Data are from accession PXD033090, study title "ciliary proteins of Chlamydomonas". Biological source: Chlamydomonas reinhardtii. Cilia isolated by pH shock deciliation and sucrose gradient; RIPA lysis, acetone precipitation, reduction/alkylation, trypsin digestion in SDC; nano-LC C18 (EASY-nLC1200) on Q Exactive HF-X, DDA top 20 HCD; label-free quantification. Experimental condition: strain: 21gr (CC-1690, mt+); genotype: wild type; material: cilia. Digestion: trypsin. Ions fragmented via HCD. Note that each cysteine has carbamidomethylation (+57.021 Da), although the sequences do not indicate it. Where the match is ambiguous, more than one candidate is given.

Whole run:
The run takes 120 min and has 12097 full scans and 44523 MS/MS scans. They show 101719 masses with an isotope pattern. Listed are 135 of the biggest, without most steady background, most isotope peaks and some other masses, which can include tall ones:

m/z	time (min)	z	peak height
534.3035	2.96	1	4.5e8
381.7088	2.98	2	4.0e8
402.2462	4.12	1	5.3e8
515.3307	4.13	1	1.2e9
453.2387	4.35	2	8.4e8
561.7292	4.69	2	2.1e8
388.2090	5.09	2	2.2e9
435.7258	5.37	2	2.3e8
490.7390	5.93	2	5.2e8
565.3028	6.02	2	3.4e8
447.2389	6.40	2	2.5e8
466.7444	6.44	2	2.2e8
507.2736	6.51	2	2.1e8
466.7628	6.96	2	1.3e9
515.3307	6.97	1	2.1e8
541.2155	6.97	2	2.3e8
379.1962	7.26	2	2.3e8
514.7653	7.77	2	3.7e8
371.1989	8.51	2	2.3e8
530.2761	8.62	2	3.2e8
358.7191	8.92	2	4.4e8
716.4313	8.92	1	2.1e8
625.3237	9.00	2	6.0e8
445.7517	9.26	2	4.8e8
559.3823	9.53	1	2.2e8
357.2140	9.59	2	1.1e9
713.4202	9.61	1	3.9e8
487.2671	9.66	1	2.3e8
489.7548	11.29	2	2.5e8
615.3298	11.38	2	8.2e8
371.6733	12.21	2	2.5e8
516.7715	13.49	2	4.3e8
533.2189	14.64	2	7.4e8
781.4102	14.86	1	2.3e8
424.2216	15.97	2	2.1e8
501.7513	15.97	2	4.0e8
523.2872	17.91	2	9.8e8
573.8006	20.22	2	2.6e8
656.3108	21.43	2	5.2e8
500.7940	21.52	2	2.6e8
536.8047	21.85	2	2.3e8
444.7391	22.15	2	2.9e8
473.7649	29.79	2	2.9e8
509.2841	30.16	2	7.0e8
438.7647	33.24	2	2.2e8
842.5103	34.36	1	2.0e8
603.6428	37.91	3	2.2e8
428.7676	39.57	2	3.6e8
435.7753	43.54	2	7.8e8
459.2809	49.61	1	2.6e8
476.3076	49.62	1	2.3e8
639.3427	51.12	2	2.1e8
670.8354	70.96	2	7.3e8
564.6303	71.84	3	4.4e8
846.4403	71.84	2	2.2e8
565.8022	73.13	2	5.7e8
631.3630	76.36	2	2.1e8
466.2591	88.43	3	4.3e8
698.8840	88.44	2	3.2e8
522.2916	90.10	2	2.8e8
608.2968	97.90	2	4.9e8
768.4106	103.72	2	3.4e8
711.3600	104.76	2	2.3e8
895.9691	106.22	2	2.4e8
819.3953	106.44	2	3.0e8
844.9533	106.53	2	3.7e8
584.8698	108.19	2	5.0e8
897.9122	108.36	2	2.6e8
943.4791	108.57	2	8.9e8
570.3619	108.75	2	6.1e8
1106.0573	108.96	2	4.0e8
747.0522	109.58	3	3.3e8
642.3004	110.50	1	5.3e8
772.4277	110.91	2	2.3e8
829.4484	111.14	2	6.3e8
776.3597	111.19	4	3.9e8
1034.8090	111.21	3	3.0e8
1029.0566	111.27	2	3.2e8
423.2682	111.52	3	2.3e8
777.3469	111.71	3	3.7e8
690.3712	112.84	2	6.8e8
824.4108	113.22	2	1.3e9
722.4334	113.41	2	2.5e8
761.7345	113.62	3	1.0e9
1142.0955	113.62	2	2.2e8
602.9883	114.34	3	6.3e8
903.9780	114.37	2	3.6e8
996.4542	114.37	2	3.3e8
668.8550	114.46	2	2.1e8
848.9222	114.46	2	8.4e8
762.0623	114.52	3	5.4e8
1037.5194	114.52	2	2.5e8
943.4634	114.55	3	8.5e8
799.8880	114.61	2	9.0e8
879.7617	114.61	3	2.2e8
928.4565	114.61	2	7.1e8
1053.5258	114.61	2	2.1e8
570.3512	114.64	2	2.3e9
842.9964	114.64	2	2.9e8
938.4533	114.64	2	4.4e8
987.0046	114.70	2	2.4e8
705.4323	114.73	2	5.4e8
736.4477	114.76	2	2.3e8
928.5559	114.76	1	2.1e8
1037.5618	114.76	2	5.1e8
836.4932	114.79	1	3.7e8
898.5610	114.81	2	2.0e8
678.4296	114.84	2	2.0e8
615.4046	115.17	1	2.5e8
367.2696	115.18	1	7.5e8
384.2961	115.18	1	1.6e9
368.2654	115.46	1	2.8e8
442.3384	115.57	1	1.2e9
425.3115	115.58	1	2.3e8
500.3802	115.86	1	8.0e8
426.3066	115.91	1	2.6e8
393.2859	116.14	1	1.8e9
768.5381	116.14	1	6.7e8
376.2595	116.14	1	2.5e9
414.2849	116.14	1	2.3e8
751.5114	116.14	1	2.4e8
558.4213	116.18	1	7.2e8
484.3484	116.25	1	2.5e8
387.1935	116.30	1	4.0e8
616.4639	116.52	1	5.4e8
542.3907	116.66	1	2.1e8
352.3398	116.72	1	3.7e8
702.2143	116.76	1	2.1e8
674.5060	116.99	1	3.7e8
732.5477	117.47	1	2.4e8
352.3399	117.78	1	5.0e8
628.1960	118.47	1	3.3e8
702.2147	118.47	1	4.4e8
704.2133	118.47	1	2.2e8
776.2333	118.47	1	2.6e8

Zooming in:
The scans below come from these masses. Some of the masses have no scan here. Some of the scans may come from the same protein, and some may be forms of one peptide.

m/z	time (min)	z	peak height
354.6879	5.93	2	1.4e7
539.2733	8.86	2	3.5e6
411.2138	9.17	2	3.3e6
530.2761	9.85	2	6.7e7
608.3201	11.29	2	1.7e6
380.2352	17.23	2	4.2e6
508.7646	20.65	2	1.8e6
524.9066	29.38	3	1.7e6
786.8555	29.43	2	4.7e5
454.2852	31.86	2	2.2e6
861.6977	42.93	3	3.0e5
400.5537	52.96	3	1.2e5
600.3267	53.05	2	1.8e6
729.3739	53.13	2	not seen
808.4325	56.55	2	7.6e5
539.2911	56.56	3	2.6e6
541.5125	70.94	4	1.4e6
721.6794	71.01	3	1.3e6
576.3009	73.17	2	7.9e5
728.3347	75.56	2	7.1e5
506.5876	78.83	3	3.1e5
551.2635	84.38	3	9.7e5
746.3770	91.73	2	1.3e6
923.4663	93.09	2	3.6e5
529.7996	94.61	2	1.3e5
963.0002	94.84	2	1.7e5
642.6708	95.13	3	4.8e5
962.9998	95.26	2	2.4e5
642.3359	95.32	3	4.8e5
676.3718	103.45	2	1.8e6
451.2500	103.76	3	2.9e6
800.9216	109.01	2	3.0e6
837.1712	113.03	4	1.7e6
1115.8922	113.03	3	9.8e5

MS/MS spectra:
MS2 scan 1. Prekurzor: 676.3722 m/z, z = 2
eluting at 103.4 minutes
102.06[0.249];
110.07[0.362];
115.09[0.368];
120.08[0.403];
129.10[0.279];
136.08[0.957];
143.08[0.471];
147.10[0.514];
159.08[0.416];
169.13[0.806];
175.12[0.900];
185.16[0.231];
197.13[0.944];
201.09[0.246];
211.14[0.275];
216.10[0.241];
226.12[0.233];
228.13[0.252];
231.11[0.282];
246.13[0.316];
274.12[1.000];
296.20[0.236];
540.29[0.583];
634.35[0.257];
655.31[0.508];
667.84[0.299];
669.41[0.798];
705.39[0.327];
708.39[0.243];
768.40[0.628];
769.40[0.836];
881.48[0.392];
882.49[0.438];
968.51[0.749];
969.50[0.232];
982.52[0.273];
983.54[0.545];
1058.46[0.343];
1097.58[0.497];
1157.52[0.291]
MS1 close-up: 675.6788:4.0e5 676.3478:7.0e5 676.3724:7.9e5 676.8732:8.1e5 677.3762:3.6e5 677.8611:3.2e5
Annotation:
- 175.12: y1
- 540.29: y4
- 655.31: y5
- 768.40: y6
- 881.48: y7
- 982.52: y8
- 143.08: b2
- 115.09: a2
- 102.06: imm. E
- 110.07: imm. H
- 882.49: y7 M+1
Possible sequences:
  AALNTLLDEVHR (high)
From: Uncharacterized protein (CHLRE_04g224250v5, A0A2K3DUG8)

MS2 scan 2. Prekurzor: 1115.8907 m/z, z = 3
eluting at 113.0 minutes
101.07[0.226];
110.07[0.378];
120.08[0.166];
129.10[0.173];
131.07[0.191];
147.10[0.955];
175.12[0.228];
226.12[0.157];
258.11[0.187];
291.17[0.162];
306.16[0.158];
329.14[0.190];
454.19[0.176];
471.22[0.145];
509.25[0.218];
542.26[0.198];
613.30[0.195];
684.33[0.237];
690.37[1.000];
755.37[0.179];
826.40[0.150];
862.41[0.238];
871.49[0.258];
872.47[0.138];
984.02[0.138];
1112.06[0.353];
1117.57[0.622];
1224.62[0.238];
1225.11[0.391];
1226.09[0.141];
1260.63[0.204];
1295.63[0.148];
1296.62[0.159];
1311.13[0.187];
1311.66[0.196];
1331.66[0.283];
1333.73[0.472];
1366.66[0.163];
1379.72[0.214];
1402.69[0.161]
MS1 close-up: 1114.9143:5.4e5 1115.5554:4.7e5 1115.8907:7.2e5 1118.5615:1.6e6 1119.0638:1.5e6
Annotation:
- 1112.06: y21++
- 1225.11: y23++
- 1260.63: y24++
- 1331.66: y26++
- 1402.69: y28++
- 471.22: b5
- 542.26: b6
- 613.30: b7
- 684.33: b8
- 755.37: b9
- 826.40: b10
- 129.10: y1-H2O
- 454.19: b5-NH3
- 329.14: int. AQE
- 101.07: imm. Q
- 110.07: imm. H
- 120.08: imm. F
Possible sequences:
  AAQEAAAAAAAPQ[Deamidated]PGPHVAFSSPFVSLACHVGEK (very low)
  AAQEAAAAAAAPQPGPHVAFSSPFVSLACHVGEK picked at isotope +1 (very low)
Deamidation and a 13C precursor both add about 1 Da.
From: Uncharacterized protein (CHLRE_04g224250v5, A0A2K3DUG8), if the peptide is right

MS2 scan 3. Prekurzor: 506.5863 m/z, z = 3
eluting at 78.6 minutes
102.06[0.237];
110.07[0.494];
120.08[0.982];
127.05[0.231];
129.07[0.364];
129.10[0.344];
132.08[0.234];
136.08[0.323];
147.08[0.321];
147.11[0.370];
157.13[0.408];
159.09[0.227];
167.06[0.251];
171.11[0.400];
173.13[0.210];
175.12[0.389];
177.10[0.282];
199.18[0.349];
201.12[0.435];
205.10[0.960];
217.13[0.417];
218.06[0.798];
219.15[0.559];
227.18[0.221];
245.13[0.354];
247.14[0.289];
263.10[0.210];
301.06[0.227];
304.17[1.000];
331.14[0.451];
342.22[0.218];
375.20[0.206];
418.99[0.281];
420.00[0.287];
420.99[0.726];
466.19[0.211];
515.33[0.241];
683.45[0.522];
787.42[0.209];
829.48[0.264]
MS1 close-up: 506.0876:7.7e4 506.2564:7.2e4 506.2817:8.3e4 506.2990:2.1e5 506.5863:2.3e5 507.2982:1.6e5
Annotation:
- 147.11: y1
- 129.10: y1-H2O
- 147.08: a2
- 102.06: imm. E
- 110.07: imm. H
- 120.08: imm. F
Possible sequences:
  SSPFVSLACHVGEK (low)
From: Uncharacterized protein (CHLRE_04g224250v5, A0A2K3DUG8), if the peptide is right

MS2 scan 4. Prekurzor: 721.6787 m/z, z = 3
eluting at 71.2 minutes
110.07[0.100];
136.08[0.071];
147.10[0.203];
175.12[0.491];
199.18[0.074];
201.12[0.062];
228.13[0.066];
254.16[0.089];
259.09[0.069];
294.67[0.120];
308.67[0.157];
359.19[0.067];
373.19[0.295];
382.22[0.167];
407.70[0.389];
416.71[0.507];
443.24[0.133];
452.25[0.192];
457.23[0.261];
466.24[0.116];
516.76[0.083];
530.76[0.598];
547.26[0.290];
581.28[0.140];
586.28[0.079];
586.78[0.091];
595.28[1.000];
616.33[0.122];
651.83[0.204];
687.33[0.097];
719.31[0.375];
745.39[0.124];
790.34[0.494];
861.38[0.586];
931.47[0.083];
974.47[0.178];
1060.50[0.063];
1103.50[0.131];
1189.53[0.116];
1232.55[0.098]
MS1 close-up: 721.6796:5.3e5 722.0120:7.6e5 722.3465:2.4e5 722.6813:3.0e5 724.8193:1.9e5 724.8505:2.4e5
Annotation:
- 175.12: y1
- 547.26: y4
- 719.31: y6
- 790.34: y7
- 861.38: y8
- 974.47: y9
- 1103.50: y10
- 1232.55: y11
- 254.16: b2
- 382.22: b3
- 616.33: b5
- 308.67: b5++
- 373.19: b6++
- 416.71: b7++
- 931.47: b8
- 466.24: b8++
- 1060.50: b9
- 530.76: b9++
- 595.28: b10++
- 651.83: b11++
- 687.33: b12++
- 407.70: b7-H2O++
- 457.23: b8-H2O++
- 586.28: b10-H2O++
- 586.78: b10-NH3++
- 259.09: int. EE
- 110.07: imm. H
Possible sequences:
  RPQPHESVEELAAGDAWDR (high)
From: Uncharacterized protein (CHLRE_04g224250v5, A0A2K3DUG8)

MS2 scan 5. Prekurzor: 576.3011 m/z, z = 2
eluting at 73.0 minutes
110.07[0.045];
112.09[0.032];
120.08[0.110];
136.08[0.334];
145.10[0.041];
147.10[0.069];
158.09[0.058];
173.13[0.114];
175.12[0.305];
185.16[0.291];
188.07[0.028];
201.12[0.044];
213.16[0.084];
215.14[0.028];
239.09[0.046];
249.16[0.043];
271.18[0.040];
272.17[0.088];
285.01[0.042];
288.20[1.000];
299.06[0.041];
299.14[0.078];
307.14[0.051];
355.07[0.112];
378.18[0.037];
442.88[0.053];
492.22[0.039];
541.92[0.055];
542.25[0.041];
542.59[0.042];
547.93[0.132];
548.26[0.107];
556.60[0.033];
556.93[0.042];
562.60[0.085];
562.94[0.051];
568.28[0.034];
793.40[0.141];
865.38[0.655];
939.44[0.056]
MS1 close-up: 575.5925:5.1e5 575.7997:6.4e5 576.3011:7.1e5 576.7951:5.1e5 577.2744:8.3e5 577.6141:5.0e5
Annotation:
- 307.14: y2
- 378.18: y3
- 492.22: y4
- 213.16: b2
- 185.16: a2
- 120.08: imm. F
Possible sequences:
  LVEGFLNACK picked at isotope +1 (low)
From: Trichohyalin-plectin-homology domain-containing protein (CHLRE_14g629200v5, A8IUX7), if the peptide is right

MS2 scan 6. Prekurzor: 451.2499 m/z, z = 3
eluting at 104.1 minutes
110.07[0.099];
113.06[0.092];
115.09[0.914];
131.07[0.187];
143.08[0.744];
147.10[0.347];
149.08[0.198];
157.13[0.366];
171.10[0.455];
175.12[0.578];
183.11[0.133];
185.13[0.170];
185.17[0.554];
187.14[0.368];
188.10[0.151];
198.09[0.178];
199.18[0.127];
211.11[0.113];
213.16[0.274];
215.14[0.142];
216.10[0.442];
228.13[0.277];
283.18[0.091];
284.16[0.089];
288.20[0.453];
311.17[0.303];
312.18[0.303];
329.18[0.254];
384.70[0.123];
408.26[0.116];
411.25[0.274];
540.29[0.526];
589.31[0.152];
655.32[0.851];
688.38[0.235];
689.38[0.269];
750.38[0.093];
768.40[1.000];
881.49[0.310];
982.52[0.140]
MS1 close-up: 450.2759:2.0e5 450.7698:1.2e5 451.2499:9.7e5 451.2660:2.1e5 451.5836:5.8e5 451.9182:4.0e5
Same neutral mass as scan 1, at another charge. The peaks in common include scan 1's b2, y1, y4, y5, y6, y7 and y8.
Annotation:
- 175.12: y1
- 312.18: y2
- 411.25: y3
- 540.29: y4
- 655.32: y5
- 768.40: y6
- 384.70: y6++
- 881.49: y7
- 982.52: y8
- 143.08: b2
- 589.31: b11++
- 115.09: a2
- 157.13: int. AL-CO
- 185.13: int. AL
- 187.14: int. TL-CO
- 188.10: int. NT-CO
- 198.09: int. NT-H2O
- 215.14: int. TL
- 216.10: int. NT
- 228.13: int. LN
- 311.17: int. LNT-H2O
- 329.18: int. LNT
- 110.07: imm. H
Possible sequences:
  AALNTLLDEVHR (high)
From: Uncharacterized protein (CHLRE_04g224250v5, A0A2K3DUG8)

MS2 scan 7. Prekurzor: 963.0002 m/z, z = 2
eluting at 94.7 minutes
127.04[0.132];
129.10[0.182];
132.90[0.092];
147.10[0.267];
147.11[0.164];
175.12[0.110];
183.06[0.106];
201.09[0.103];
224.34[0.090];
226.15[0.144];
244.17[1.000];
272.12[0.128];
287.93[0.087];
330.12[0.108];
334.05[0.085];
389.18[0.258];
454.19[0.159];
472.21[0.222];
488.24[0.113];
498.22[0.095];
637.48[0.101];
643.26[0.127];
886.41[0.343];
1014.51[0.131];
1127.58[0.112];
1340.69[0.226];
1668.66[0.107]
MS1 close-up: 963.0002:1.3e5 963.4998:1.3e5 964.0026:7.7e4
Annotation:
- 147.11: y1
- 244.17: y2
- 488.24: y4
- 886.41: y8
- 1014.51: y9
- 1127.58: y10
- 1340.69: y13
- 201.09: b2
- 330.12: b3
- 472.21: b5
- 129.10: y1-H2O
- 226.15: y2-H2O
- 454.19: b5-H2O
- 272.12: int. AEA
- 643.26: int. PSVDED
Possible sequences:
  EAEAALAAALKPSVDEDPK (high)
From: Uncharacterized protein (CHLRE_04g224250v5, A0A2K3DUG8)

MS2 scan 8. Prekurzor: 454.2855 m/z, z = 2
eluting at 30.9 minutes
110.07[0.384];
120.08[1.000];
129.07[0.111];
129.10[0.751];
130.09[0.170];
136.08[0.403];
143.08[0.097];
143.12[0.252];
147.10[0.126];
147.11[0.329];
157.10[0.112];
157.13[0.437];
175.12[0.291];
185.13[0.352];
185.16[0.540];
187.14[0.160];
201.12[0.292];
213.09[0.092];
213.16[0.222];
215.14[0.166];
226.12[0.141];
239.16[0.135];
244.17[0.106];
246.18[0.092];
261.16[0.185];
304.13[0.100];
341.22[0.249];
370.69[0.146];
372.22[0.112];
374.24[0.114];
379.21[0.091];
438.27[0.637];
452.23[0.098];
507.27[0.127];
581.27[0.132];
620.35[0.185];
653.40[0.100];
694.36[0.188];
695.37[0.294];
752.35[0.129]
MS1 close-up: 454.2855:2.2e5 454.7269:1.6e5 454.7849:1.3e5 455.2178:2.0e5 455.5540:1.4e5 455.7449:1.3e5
Annotation:
- 147.11: y1
- 244.17: y2
- 341.22: y3
- 438.27: y4
- 185.13: b2
- 129.10: y1-H2O
- 130.09: y1-NH3
- 157.13: a2
Possible sequences:
  LAATLPPPK (high)
From: Uncharacterized protein (CHLRE_04g224250v5, A0A2K3DUG8)

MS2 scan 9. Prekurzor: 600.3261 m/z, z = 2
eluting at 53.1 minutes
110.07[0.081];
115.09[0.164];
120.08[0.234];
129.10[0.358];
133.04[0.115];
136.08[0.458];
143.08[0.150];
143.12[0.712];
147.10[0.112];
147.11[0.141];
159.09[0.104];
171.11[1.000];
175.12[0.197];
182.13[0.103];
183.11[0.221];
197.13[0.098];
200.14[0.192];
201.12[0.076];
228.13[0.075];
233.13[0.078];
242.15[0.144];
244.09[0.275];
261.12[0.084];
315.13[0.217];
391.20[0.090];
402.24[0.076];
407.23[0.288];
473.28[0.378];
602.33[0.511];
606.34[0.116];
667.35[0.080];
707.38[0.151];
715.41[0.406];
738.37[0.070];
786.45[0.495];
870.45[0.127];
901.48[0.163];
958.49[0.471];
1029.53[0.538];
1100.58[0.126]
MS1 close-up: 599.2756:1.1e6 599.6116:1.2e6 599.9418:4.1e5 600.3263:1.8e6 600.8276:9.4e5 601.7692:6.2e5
Annotation:
- 175.12: y1
- 402.24: y3
- 473.28: y4
- 602.33: y5
- 715.41: y6
- 786.45: y7
- 901.48: y8
- 958.49: y9
- 1029.53: y10
- 1100.58: y11
- 171.11: b2
- 242.15: b3
- 143.12: a2
- 115.09: int. AA-CO
- 143.08: int. AA
- 200.14: int. NI-CO
- 228.13: int. NI
- 244.09: int. AGD
- 315.13: int. EAN
Possible sequences:
  VAAGDALEANIR (high)
From: Uncharacterized protein (CHLRE_04g224250v5, A0A2K3DUG8)

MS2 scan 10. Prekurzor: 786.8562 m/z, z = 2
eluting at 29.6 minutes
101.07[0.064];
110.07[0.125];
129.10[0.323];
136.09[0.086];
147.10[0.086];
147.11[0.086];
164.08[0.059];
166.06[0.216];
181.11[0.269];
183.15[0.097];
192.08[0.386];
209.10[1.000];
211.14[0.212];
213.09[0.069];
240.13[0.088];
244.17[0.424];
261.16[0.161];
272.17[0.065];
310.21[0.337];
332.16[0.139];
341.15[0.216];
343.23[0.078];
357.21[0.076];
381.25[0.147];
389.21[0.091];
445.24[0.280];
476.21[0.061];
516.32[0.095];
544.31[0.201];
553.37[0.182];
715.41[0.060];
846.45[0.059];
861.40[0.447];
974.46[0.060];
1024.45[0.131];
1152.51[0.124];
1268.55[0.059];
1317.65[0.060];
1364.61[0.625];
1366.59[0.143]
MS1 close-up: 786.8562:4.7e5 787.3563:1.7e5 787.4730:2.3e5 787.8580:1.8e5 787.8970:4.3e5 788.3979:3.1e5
Annotation:
- 272.17: y2
- 861.40: y7
- 1024.45: y8
- 1152.51: y9
- 1364.61: y11
- 209.10: b2
- 181.11: a2
- 341.15: int. PDQ
- 101.07: imm. Q
- 110.07: imm. H
Possible sequences:
  AHPDQYPFGQCPR (fairly high)
From: glutathione transferase (CHLRE_17g742450v5, A0A2K3CRT9)

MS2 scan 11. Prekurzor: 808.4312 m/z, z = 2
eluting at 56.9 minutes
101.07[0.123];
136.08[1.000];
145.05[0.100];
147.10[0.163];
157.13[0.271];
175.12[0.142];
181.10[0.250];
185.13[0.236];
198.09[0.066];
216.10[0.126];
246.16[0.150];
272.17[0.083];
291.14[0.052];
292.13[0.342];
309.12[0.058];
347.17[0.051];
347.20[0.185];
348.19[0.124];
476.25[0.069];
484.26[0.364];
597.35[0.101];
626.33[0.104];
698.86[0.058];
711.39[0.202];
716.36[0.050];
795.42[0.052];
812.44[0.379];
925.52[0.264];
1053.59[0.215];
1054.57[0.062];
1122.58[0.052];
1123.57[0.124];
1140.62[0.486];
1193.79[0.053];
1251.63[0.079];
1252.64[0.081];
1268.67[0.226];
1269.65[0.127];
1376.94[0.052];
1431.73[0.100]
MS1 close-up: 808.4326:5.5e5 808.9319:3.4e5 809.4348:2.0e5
Annotation:
- 175.12: y1
- 246.16: y2
- 347.20: y3
- 484.26: y4
- 597.35: y5
- 711.39: y6
- 812.44: y7
- 925.52: y8
- 1053.59: y9
- 1140.62: y10
- 1268.67: y11
- 1431.73: y12
- 716.36: y12++
- 185.13: b2
- 348.19: b3
- 476.25: b4
- 1269.65: b11
- 795.42: y7-NH3
- 1123.57: y10-NH3
- 1252.64: b11-NH3
- 626.33: b11-H2O++
- 157.13: a2
- 198.09: int. QS-H2O
- 216.10: int. QS
- 292.13: int. YQ
- 101.07: imm. Q
- 136.08: imm. Y
Possible sequences:
  ALYQSQLTNIHTAR (high)
From: Uncharacterized protein (CHLRE_04g224250v5, A0A2K3DUG8)

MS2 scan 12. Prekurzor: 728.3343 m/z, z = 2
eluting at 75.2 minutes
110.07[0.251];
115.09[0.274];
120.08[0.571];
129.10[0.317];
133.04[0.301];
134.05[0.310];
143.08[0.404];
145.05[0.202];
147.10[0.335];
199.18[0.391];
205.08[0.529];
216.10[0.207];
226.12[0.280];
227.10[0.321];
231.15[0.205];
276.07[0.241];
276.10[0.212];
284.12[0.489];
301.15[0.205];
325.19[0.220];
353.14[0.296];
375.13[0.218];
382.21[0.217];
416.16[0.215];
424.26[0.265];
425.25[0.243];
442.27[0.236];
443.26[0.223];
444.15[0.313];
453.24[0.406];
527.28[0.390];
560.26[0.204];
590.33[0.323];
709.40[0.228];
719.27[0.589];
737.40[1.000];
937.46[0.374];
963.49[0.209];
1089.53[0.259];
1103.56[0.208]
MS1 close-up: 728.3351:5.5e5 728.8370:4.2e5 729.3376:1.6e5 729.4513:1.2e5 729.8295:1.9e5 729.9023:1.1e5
Annotation: -
Possible sequences: unidentified

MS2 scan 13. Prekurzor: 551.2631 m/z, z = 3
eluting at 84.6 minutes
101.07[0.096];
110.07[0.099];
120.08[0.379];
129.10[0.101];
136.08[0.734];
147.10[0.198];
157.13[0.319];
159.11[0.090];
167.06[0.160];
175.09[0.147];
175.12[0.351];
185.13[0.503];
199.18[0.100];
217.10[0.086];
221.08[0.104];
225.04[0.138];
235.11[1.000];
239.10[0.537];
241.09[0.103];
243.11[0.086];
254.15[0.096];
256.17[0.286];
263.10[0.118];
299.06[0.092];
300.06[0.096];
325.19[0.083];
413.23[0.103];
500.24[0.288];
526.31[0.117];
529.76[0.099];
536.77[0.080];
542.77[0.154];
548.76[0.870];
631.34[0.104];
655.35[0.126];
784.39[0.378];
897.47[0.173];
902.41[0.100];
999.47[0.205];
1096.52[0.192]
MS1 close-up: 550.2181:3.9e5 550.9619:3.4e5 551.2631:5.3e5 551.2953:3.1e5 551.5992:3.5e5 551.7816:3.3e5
Annotation:
- 175.12: y1
- 413.23: y3
- 526.31: y4
- 655.35: y5
- 784.39: y6
- 897.47: y7
- 263.10: b2
- 235.11: a2
- 500.24: int. QIEE
- 101.07: imm. Q
- 110.07: imm. H
- 120.08: imm. F
- 136.08: imm. Y
Possible sequences:
  DFYSNQIEELHTR (high)
From: Trichohyalin-plectin-homology domain-containing protein (CHLRE_14g629200v5, A8IUX7)

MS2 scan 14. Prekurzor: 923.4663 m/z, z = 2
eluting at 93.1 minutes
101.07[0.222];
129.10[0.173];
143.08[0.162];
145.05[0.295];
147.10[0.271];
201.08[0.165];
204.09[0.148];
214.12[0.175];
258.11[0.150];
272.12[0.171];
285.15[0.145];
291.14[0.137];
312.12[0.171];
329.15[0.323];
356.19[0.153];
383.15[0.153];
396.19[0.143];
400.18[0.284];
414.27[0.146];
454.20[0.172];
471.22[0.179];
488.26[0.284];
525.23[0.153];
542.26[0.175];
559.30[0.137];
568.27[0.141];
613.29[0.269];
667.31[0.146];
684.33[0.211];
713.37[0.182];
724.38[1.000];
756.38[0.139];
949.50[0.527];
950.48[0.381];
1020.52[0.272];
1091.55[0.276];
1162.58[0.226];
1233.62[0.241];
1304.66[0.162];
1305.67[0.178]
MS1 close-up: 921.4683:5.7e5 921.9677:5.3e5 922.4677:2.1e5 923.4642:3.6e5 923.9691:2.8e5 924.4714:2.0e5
Annotation:
- 724.38: y7
- 949.50: y9
- 1020.52: y10
- 1091.55: y11
- 1162.58: y12
- 1233.62: y13
- 1304.66: y14
- 143.08: b2
- 400.18: b4
- 471.22: b5
- 542.26: b6
- 613.29: b7
- 684.33: b8
- 383.15: b4-NH3
- 454.20: b5-NH3
- 525.23: b6-NH3
- 667.31: b8-NH3
- 214.12: int. AAA
- 258.11: int. QE
- 272.12: int. EAA
- 285.15: int. AAAA
- 329.15: int. AQE
- 488.26: int. PGPHV
- 559.30: int. PGPHVA
- 101.07: imm. Q
- 1305.67: y14 M+1
Possible sequences:
  AAQEAAAAAAAPQPGPHVAF (high)
From: Uncharacterized protein (CHLRE_04g224250v5, A0A2K3DUG8)

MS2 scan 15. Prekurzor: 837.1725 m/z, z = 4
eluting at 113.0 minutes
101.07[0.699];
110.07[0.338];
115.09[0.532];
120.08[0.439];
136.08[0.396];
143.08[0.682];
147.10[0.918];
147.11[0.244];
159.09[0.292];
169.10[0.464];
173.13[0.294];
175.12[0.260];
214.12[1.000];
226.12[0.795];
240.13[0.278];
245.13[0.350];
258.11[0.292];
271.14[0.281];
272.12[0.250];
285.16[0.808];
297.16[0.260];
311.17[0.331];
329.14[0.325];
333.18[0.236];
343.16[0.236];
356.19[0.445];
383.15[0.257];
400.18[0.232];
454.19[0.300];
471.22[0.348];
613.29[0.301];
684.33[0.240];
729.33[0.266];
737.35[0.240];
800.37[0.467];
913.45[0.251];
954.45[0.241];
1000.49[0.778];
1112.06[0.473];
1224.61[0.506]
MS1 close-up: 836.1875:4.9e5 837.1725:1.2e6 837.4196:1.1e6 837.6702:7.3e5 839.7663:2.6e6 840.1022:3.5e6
Annotation:
- 147.11: y1
- 333.18: y3
- 285.16: y5++
- 729.33: y6
- 800.37: y7
- 913.45: y8
- 1000.49: y9
- 1112.06: y21++
- 1224.61: y23++
- 143.08: b2
- 271.14: b3
- 400.18: b4
- 471.22: b5
- 613.29: b7
- 684.33: b8
- 383.15: b4-NH3
- 454.19: b5-NH3
- 115.09: a2
- 169.10: int. AP
- 214.12: int. AAA
- 226.12: int. PQ
- 240.13: int. AAP
- 245.13: int. PF
- 258.11: int. QE
- 272.12: int. EAA
- 297.16: int. APQ
- 311.17: int. AAAP
- 329.14: int. AQE
- 343.16: int. EAAA
- 101.07: imm. Q
- 110.07: imm. H
- 120.08: imm. F
Possible sequences:
  AAQEAAAAAAAPQPGPHVAFSSPFVSLACHVGEK picked at isotope +1 (fairly high)
From: Uncharacterized protein (CHLRE_04g224250v5, A0A2K3DUG8)

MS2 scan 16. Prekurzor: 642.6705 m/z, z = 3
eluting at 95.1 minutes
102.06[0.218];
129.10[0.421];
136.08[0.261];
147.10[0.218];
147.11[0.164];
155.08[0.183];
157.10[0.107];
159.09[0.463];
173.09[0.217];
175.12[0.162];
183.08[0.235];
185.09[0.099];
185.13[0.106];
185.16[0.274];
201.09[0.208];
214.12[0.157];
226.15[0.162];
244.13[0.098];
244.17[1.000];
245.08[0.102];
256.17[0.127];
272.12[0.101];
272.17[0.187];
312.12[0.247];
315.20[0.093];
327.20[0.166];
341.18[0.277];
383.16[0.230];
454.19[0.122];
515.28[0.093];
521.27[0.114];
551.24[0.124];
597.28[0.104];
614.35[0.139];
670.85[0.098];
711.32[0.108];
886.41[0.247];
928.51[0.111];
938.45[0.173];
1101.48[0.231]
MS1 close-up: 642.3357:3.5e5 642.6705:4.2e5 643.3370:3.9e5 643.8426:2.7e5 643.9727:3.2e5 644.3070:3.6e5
Annotation:
- 147.11: y1
- 244.17: y2
- 886.41: y8
- 670.85: y13++
- 201.09: b2
- 129.10: y1-H2O
- 226.15: y2-H2O
- 341.18: y3-H2O
- 183.08: b2-H2O
- 312.12: b3-H2O
- 383.16: b4-H2O
- 454.19: b5-H2O
- 102.06: a1
- 173.09: a2
- 157.10: int. PS-CO
- 185.09: int. PS
- 185.13: int. AL
- 214.12: int. AAA
- 245.08: int. DE
- 256.17: int. AAL
- 272.12: int. AEA
- 327.20: int. AALA
Possible sequences:
  EAEAALAAALKPSVDEDPK picked at isotope +1 (fairly high)
From: Uncharacterized protein (CHLRE_04g224250v5, A0A2K3DUG8)

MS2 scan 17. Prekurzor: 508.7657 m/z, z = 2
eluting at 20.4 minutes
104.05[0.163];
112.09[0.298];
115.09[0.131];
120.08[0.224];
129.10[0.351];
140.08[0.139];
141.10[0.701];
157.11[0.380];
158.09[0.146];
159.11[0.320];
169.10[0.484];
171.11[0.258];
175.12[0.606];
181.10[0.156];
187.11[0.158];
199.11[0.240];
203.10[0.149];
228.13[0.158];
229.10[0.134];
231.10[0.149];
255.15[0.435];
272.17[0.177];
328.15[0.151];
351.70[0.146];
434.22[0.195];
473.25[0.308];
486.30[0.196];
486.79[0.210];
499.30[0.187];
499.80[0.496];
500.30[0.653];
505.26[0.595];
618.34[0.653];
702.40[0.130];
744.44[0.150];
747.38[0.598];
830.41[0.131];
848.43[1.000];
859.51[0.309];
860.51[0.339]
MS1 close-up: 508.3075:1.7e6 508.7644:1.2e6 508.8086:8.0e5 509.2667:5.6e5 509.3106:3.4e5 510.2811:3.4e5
Annotation:
- 175.12: y1
- 434.22: y3
- 505.26: y4
- 618.34: y5
- 747.38: y6
- 848.43: y7
- 473.25: y8++
- 169.10: b2
- 157.11: y1-H2O
- 158.09: y1-NH3
- 141.10: a2
- 171.11: int. PT-CO
- 181.10: int. PT-H2O
- 199.11: int. PT
- 203.10: int. TE-CO
- 231.10: int. TE
- 328.15: int. PTE
- 104.05: imm. M
- 112.09: imm. R-NH3
Possible sequences:
  APTELAMQR (high)
From: Uncharacterized protein (CHLRE_04g224250v5, A0A2K3DUG8)

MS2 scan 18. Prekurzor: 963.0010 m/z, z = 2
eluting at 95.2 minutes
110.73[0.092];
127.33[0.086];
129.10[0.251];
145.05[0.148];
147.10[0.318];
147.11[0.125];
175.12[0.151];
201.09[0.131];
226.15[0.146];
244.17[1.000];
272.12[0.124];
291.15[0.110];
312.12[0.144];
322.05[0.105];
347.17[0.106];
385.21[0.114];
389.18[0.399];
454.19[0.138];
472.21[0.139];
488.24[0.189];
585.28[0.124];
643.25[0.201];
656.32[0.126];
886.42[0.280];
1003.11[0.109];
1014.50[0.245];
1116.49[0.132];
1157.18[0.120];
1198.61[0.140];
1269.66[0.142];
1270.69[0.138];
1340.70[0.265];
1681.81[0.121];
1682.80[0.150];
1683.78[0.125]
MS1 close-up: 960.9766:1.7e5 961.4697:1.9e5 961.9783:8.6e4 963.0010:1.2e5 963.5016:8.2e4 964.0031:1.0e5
The same precursor as scan 7. Shared peaks include that scan's b2, b5, y1, y2, y4, y8, y9 and y13.
Annotation:
- 147.11: y1
- 244.17: y2
- 488.24: y4
- 886.42: y8
- 1014.50: y9
- 1198.61: y11
- 1269.66: y12
- 1340.70: y13
- 201.09: b2
- 472.21: b5
- 585.28: b6
- 656.32: b7
- 1681.81: b17
- 129.10: y1-H2O
- 226.15: y2-H2O
- 312.12: b3-H2O
- 454.19: b5-H2O
- 272.12: int. AEA
- 385.21: int. EAAL
- 643.25: int. PSVDED
- 1682.80: b17 M+1
Possible sequences:
  EAEAALAAALKPSVDEDPK (high)
From: Uncharacterized protein (CHLRE_04g224250v5, A0A2K3DUG8)

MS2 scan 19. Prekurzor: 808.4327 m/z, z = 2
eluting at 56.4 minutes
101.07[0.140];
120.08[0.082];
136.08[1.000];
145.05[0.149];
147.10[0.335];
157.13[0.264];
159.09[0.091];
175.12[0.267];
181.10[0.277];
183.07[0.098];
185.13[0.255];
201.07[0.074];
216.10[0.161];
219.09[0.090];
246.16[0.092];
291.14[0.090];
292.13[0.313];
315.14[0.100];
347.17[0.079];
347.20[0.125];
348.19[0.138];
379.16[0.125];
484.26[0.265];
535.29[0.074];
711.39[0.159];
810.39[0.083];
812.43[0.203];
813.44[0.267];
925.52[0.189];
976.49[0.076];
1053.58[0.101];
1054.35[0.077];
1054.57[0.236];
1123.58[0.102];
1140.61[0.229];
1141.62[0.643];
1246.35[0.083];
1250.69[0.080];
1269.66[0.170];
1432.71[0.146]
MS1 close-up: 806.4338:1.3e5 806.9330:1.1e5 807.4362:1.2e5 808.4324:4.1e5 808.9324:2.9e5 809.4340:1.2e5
Same precursor as scan 11. Shared peaks include scan 11's y2, y3, y4, y6, y7, y8, y9 and y10.
Annotation:
- 175.12: y1
- 246.16: y2
- 347.20: y3
- 484.26: y4
- 711.39: y6
- 812.43: y7
- 925.52: y8
- 1053.58: y9
- 1140.61: y10
- 185.13: b2
- 348.19: b3
- 1269.66: b11
- 1123.58: y10-NH3
- 157.13: a2
- 216.10: int. QS
- 292.13: int. YQ
- 379.16: int. YQS
- 101.07: imm. Q
- 136.08: imm. Y
Possible sequences:
  ALYQSQLTNIHTAR (high)
From: Uncharacterized protein (CHLRE_04g224250v5, A0A2K3DUG8)

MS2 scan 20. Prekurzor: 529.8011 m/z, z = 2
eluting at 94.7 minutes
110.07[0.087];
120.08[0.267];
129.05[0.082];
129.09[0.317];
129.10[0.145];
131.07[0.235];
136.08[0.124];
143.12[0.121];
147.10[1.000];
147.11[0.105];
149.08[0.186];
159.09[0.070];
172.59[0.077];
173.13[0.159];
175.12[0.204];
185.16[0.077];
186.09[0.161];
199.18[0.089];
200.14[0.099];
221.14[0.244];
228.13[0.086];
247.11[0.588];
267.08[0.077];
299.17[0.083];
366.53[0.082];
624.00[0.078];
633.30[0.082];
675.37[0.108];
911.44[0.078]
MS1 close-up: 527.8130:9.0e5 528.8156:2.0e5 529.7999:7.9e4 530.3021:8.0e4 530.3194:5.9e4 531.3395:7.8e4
Annotation: -
Possible sequences: unknown

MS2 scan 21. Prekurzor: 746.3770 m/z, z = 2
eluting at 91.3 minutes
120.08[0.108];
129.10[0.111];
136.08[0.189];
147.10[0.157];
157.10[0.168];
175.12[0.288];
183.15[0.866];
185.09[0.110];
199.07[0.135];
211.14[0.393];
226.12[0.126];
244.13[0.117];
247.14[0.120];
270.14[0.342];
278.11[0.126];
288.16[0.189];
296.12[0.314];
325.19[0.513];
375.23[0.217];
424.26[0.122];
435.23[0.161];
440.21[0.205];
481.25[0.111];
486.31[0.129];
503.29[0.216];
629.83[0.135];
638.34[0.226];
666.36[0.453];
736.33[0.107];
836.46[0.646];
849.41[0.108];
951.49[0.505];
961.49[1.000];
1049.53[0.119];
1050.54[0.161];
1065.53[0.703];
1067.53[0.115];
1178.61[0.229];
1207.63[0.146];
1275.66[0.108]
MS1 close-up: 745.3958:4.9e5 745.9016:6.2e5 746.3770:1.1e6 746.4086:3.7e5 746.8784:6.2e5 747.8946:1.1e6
Annotation:
- 175.12: y1
- 375.23: y3
- 503.29: y4
- 666.36: y5
- 836.46: y7
- 951.49: y8
- 1065.53: y9
- 1178.61: y10
- 1275.66: y11
- 638.34: y11++
- 629.83: y11-NH3++
- 199.07: b2-H2O
- 296.12: b3-H2O
- 157.10: int. SP-CO
- 183.15: int. PL-CO
- 185.09: int. SP
- 211.14: int. PL
- 325.19: int. PLN
- 440.21: int. PLND
- 136.08: imm. Y
Possible sequences:
  ESPLNDGIYQSIR (high)
From: Trichohyalin-plectin-homology domain-containing protein (CHLRE_14g629200v5, A8IUX7)

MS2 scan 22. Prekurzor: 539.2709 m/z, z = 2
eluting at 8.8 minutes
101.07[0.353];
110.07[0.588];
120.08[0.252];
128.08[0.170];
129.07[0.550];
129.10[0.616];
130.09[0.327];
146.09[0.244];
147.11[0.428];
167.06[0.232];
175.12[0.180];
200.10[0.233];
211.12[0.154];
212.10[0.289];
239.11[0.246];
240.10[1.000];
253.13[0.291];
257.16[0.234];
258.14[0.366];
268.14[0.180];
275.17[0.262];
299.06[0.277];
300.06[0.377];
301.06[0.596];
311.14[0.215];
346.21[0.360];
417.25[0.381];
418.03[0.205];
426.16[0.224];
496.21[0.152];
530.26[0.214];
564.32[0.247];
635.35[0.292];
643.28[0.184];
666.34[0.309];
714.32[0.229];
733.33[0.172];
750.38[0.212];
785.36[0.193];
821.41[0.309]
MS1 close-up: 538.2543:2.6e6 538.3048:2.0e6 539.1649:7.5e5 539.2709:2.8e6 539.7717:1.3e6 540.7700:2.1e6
Annotation:
- 147.11: y1
- 275.17: y2
- 346.21: y3
- 417.25: y4
- 564.32: y5
- 635.35: y6
- 750.38: y7
- 821.41: y8
- 129.10: y1-H2O
- 130.09: y1-NH3
- 257.16: y2-H2O
- 258.14: y2-NH3
- 239.11: b2-H2O
- 240.10: b2-NH3
- 311.14: b3-NH3
- 426.16: b4-NH3
- 496.21: b5-H2O
- 643.28: b6-H2O
- 714.32: b7-H2O
- 785.36: b8-H2O
- 101.07: a1
- 530.26: precursor-H2O++
- 200.10: int. QA
- 120.08: imm. F
Possible sequences:
  QQADAFAAQK (high)
From: Trichohyalin-plectin-homology domain-containing protein (CHLRE_14g629200v5, A8IUX7)

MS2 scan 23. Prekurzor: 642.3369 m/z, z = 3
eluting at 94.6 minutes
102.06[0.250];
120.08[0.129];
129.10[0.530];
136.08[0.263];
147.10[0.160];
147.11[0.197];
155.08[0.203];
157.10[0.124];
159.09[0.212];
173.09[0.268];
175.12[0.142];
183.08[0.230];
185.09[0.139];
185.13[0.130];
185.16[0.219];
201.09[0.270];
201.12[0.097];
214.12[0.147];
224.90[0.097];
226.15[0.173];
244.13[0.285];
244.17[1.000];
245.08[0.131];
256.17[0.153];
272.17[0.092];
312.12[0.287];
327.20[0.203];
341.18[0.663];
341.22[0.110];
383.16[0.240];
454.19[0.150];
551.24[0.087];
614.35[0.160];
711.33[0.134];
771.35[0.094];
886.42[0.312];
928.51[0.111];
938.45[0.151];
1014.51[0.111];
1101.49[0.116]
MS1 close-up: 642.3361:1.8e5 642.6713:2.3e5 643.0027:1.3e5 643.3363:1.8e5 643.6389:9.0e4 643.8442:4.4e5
The same neutral mass as scan 18, at another charge. Recurring here: that scan's b2, y1, y2, y8 and y9.
Annotation:
- 147.11: y1
- 244.17: y2
- 886.42: y8
- 1014.51: y9
- 201.09: b2
- 129.10: y1-H2O
- 226.15: y2-H2O
- 341.18: y3-H2O
- 771.35: y7-H2O
- 183.08: b2-H2O
- 312.12: b3-H2O
- 383.16: b4-H2O
- 454.19: b5-H2O
- 102.06: a1
- 173.09: a2
- 157.10: int. PS-CO
- 185.09: int. PS
- 185.13: int. AL
- 214.12: int. AAA
- 245.08: int. DE
- 256.17: int. AAL
- 327.20: int. AALA
Possible sequences:
  EAEAALAAALKPSVDEDPK (fairly high)
From: Uncharacterized protein (CHLRE_04g224250v5, A0A2K3DUG8)

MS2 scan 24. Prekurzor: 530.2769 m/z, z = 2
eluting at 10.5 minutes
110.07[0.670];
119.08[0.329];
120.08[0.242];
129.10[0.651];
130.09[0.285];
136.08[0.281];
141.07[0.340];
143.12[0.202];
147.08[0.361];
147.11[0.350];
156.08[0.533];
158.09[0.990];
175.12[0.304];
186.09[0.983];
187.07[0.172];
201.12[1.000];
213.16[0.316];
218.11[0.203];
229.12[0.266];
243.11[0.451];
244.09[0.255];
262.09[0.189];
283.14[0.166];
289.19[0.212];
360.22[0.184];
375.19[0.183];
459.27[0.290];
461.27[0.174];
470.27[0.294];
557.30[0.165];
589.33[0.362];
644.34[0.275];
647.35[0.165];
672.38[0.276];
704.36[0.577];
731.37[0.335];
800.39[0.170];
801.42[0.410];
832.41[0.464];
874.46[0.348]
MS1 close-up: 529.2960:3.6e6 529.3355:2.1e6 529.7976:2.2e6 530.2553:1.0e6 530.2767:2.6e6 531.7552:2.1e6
Annotation: -
Possible sequences: no confident match
Seems to contain ions of: DITSSSPPTR [z=2] - y1 175.12, b2 229.12, y4 470.27, y5 557.30, y6 644.34, y7 731.37, y8 832.41

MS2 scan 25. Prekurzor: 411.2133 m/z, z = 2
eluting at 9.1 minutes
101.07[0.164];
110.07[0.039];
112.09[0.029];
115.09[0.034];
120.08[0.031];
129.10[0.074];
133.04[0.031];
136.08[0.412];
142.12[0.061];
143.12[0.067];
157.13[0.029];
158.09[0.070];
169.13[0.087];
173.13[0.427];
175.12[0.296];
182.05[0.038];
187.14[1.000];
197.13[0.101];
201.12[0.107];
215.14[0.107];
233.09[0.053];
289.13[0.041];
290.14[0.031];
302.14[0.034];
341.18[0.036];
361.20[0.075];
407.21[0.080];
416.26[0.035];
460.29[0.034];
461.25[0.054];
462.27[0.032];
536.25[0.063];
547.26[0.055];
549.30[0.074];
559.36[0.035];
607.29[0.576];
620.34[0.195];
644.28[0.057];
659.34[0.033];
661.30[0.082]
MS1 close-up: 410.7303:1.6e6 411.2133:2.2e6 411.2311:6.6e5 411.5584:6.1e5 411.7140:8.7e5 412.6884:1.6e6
Annotation:
- 175.12: y1
- 407.21: y3
- 536.25: y4
- 607.29: y5
- 215.14: b2
- 158.09: y1-NH3
- 289.13: y2-NH3
- 197.13: b2-H2O
- 187.14: a2
- 302.14: int. AET
- 112.09: imm. R-NH3
Possible sequences:
  TIAETMR (fairly high)
From: Uncharacterized protein (CHLRE_04g224250v5, A0A2K3DUG8)

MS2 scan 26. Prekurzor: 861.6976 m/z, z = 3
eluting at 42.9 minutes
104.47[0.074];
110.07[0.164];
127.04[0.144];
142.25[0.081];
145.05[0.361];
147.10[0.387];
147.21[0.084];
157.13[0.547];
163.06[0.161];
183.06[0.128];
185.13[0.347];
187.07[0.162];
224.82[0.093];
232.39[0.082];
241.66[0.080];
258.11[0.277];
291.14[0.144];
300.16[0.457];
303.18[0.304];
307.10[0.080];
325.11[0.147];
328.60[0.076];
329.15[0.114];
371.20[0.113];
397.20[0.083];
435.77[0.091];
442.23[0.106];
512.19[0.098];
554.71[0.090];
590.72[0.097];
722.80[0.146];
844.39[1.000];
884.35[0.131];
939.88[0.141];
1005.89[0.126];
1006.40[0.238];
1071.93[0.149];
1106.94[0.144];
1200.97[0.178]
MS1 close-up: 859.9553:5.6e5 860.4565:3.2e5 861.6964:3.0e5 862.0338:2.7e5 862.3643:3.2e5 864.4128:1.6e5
Annotation:
- 303.18: y2
- 844.39: y7
- 722.80: y12++
- 884.35: y14++
- 1005.89: y16++
- 1106.94: y18++
- 185.13: b2
- 300.16: b3
- 371.20: b4
- 442.23: b5
- 939.88: y15-NH3++
- 157.13: a2
- 187.07: int. AD
- 258.11: int. EQ
- 329.15: int. ADAA
- 512.19: int. MDQH
- 110.07: imm. H
- 1006.40: y16++ M+1
Possible sequences:
  LADAAMDQHWSTHCDPNNSEQR (fairly high)
From: glutathione transferase (CHLRE_17g742450v5, A0A2K3CRT9)

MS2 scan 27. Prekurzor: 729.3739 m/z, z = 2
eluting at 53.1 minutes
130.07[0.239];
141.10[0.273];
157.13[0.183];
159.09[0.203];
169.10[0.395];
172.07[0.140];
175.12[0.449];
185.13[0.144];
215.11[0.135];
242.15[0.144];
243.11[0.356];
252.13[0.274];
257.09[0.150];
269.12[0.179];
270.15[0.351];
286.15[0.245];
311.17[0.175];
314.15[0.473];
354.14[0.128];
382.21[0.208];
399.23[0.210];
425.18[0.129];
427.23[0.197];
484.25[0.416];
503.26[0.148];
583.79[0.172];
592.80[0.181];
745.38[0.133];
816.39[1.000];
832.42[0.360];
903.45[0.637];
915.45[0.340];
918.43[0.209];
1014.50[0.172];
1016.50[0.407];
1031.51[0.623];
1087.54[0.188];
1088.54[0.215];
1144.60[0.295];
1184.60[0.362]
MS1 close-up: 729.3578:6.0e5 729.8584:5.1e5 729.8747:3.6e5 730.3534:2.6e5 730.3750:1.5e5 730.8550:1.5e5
Annotation:
- 175.12: y1
- 503.26: y4
- 745.38: y6
- 832.42: y7
- 903.45: y8
- 1031.51: y9
- 1144.60: y10
- 172.07: b3
- 243.11: b4
- 314.15: b5
- 427.23: b6
- 215.11: a4
- 286.15: a5
- 399.23: a6
Possible sequences:
  GGGAALQASLEEQAR (high)
From: Trichohyalin-plectin-homology domain-containing protein (CHLRE_14g629200v5, A8IUX7)
Apparently also in the isolation window: WSPATVSGSTPPDR [z=2] - y4 484.25, y8 816.39, y9 915.45, y10 1016.50, y11 1087.54, y12 1184.60

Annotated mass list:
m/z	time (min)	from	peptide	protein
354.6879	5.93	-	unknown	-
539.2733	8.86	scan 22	QQADAFAAQK	Trichohyalin-plectin-homology domain-containing protein (A8IUX7)
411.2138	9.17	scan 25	TIAETMR	Uncharacterized protein (A0A2K3DUG8)
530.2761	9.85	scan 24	unknown	-
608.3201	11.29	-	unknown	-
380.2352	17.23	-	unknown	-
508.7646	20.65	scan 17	APTELAMQR	Uncharacterized protein (A0A2K3DUG8)
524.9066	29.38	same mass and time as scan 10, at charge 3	AHPDQYPFGQCPR	glutathione transferase (A0A2K3CRT9)
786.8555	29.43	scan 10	AHPDQYPFGQCPR	glutathione transferase (A0A2K3CRT9)
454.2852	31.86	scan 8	LAATLPPPK	Uncharacterized protein (A0A2K3DUG8)
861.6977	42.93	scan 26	LADAAMDQHWSTHCDPNNSEQR	glutathione transferase (A0A2K3CRT9)
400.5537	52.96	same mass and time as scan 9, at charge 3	VAAGDALEANIR	Uncharacterized protein (A0A2K3DUG8)
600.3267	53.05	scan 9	VAAGDALEANIR	Uncharacterized protein (A0A2K3DUG8)
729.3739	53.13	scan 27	GGGAALQASLEEQAR	Trichohyalin-plectin-homology domain-containing protein (A8IUX7)
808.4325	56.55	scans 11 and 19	ALYQSQLTNIHTAR	Uncharacterized protein (A0A2K3DUG8)
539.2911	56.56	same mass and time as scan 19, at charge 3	ALYQSQLTNIHTAR	Uncharacterized protein (A0A2K3DUG8)
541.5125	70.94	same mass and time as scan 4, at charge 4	RPQPHESVEELAAGDAWDR	Uncharacterized protein (A0A2K3DUG8)
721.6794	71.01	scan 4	RPQPHESVEELAAGDAWDR	Uncharacterized protein (A0A2K3DUG8)
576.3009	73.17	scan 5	LVEGFLNACK picked at isotope +1 (uncertain)	Trichohyalin-plectin-homology domain-containing protein (A8IUX7), if the peptide is right
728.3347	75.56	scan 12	unknown	-
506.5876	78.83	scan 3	SSPFVSLACHVGEK (only a guess)	Uncharacterized protein (A0A2K3DUG8), if the peptide is right
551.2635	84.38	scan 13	DFYSNQIEELHTR	Trichohyalin-plectin-homology domain-containing protein (A8IUX7)
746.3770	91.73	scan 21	ESPLNDGIYQSIR	Trichohyalin-plectin-homology domain-containing protein (A8IUX7)
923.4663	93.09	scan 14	AAQEAAAAAAAPQPGPHVAF	Uncharacterized protein (A0A2K3DUG8)
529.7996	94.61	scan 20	unknown	-
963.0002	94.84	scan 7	EAEAALAAALKPSVDEDPK	Uncharacterized protein (A0A2K3DUG8)
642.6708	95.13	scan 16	EAEAALAAALKPSVDEDPK picked at isotope +1	Uncharacterized protein (A0A2K3DUG8)
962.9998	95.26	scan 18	EAEAALAAALKPSVDEDPK	Uncharacterized protein (A0A2K3DUG8)
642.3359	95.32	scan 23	EAEAALAAALKPSVDEDPK	Uncharacterized protein (A0A2K3DUG8)
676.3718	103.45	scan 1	AALNTLLDEVHR	Uncharacterized protein (A0A2K3DUG8)
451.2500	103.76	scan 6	AALNTLLDEVHR	Uncharacterized protein (A0A2K3DUG8)
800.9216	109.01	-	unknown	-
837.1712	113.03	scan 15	AAQEAAAAAAAPQPGPHVAFSSPFVSLACHVGEK picked at isotope +1	Uncharacterized protein (A0A2K3DUG8)
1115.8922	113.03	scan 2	AAQEAAAAAAAPQ[Deamidated]PGPHVAFSSPFVSLACHVGEK (only a guess)	Uncharacterized protein (A0A2K3DUG8), if the peptide is right

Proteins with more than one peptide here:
- Scans 1, 4, 6, 7, 8, 9, 11, 14, 15, 16, 17, 18, 19, 23 and 25: 10 peptides of Uncharacterized protein (CHLRE_04g224250v5, A0A2K3DUG8). These scans cover residues 32-40, 86-99, 130-136, 168-176, 405-438, 577-595, 629-647, 869-880 and 883-894 of its 976 residues. Scans 2 and 3 may belong here too.
- Scans 10 and 26: 2 peptides of glutathione transferase (CHLRE_17g742450v5, A0A2K3CRT9). These scans cover residues 24-36 and 94-115 of its 205 residues.
- Scans 13, 21, 22 and 27: 4 peptides of Trichohyalin-plectin-homology domain-containing protein (CHLRE_14g629200v5, A8IUX7). These scans cover residues 32-44, 245-257, 359-373 and 458-467 of its 522 residues. Scan 5 may belong here too.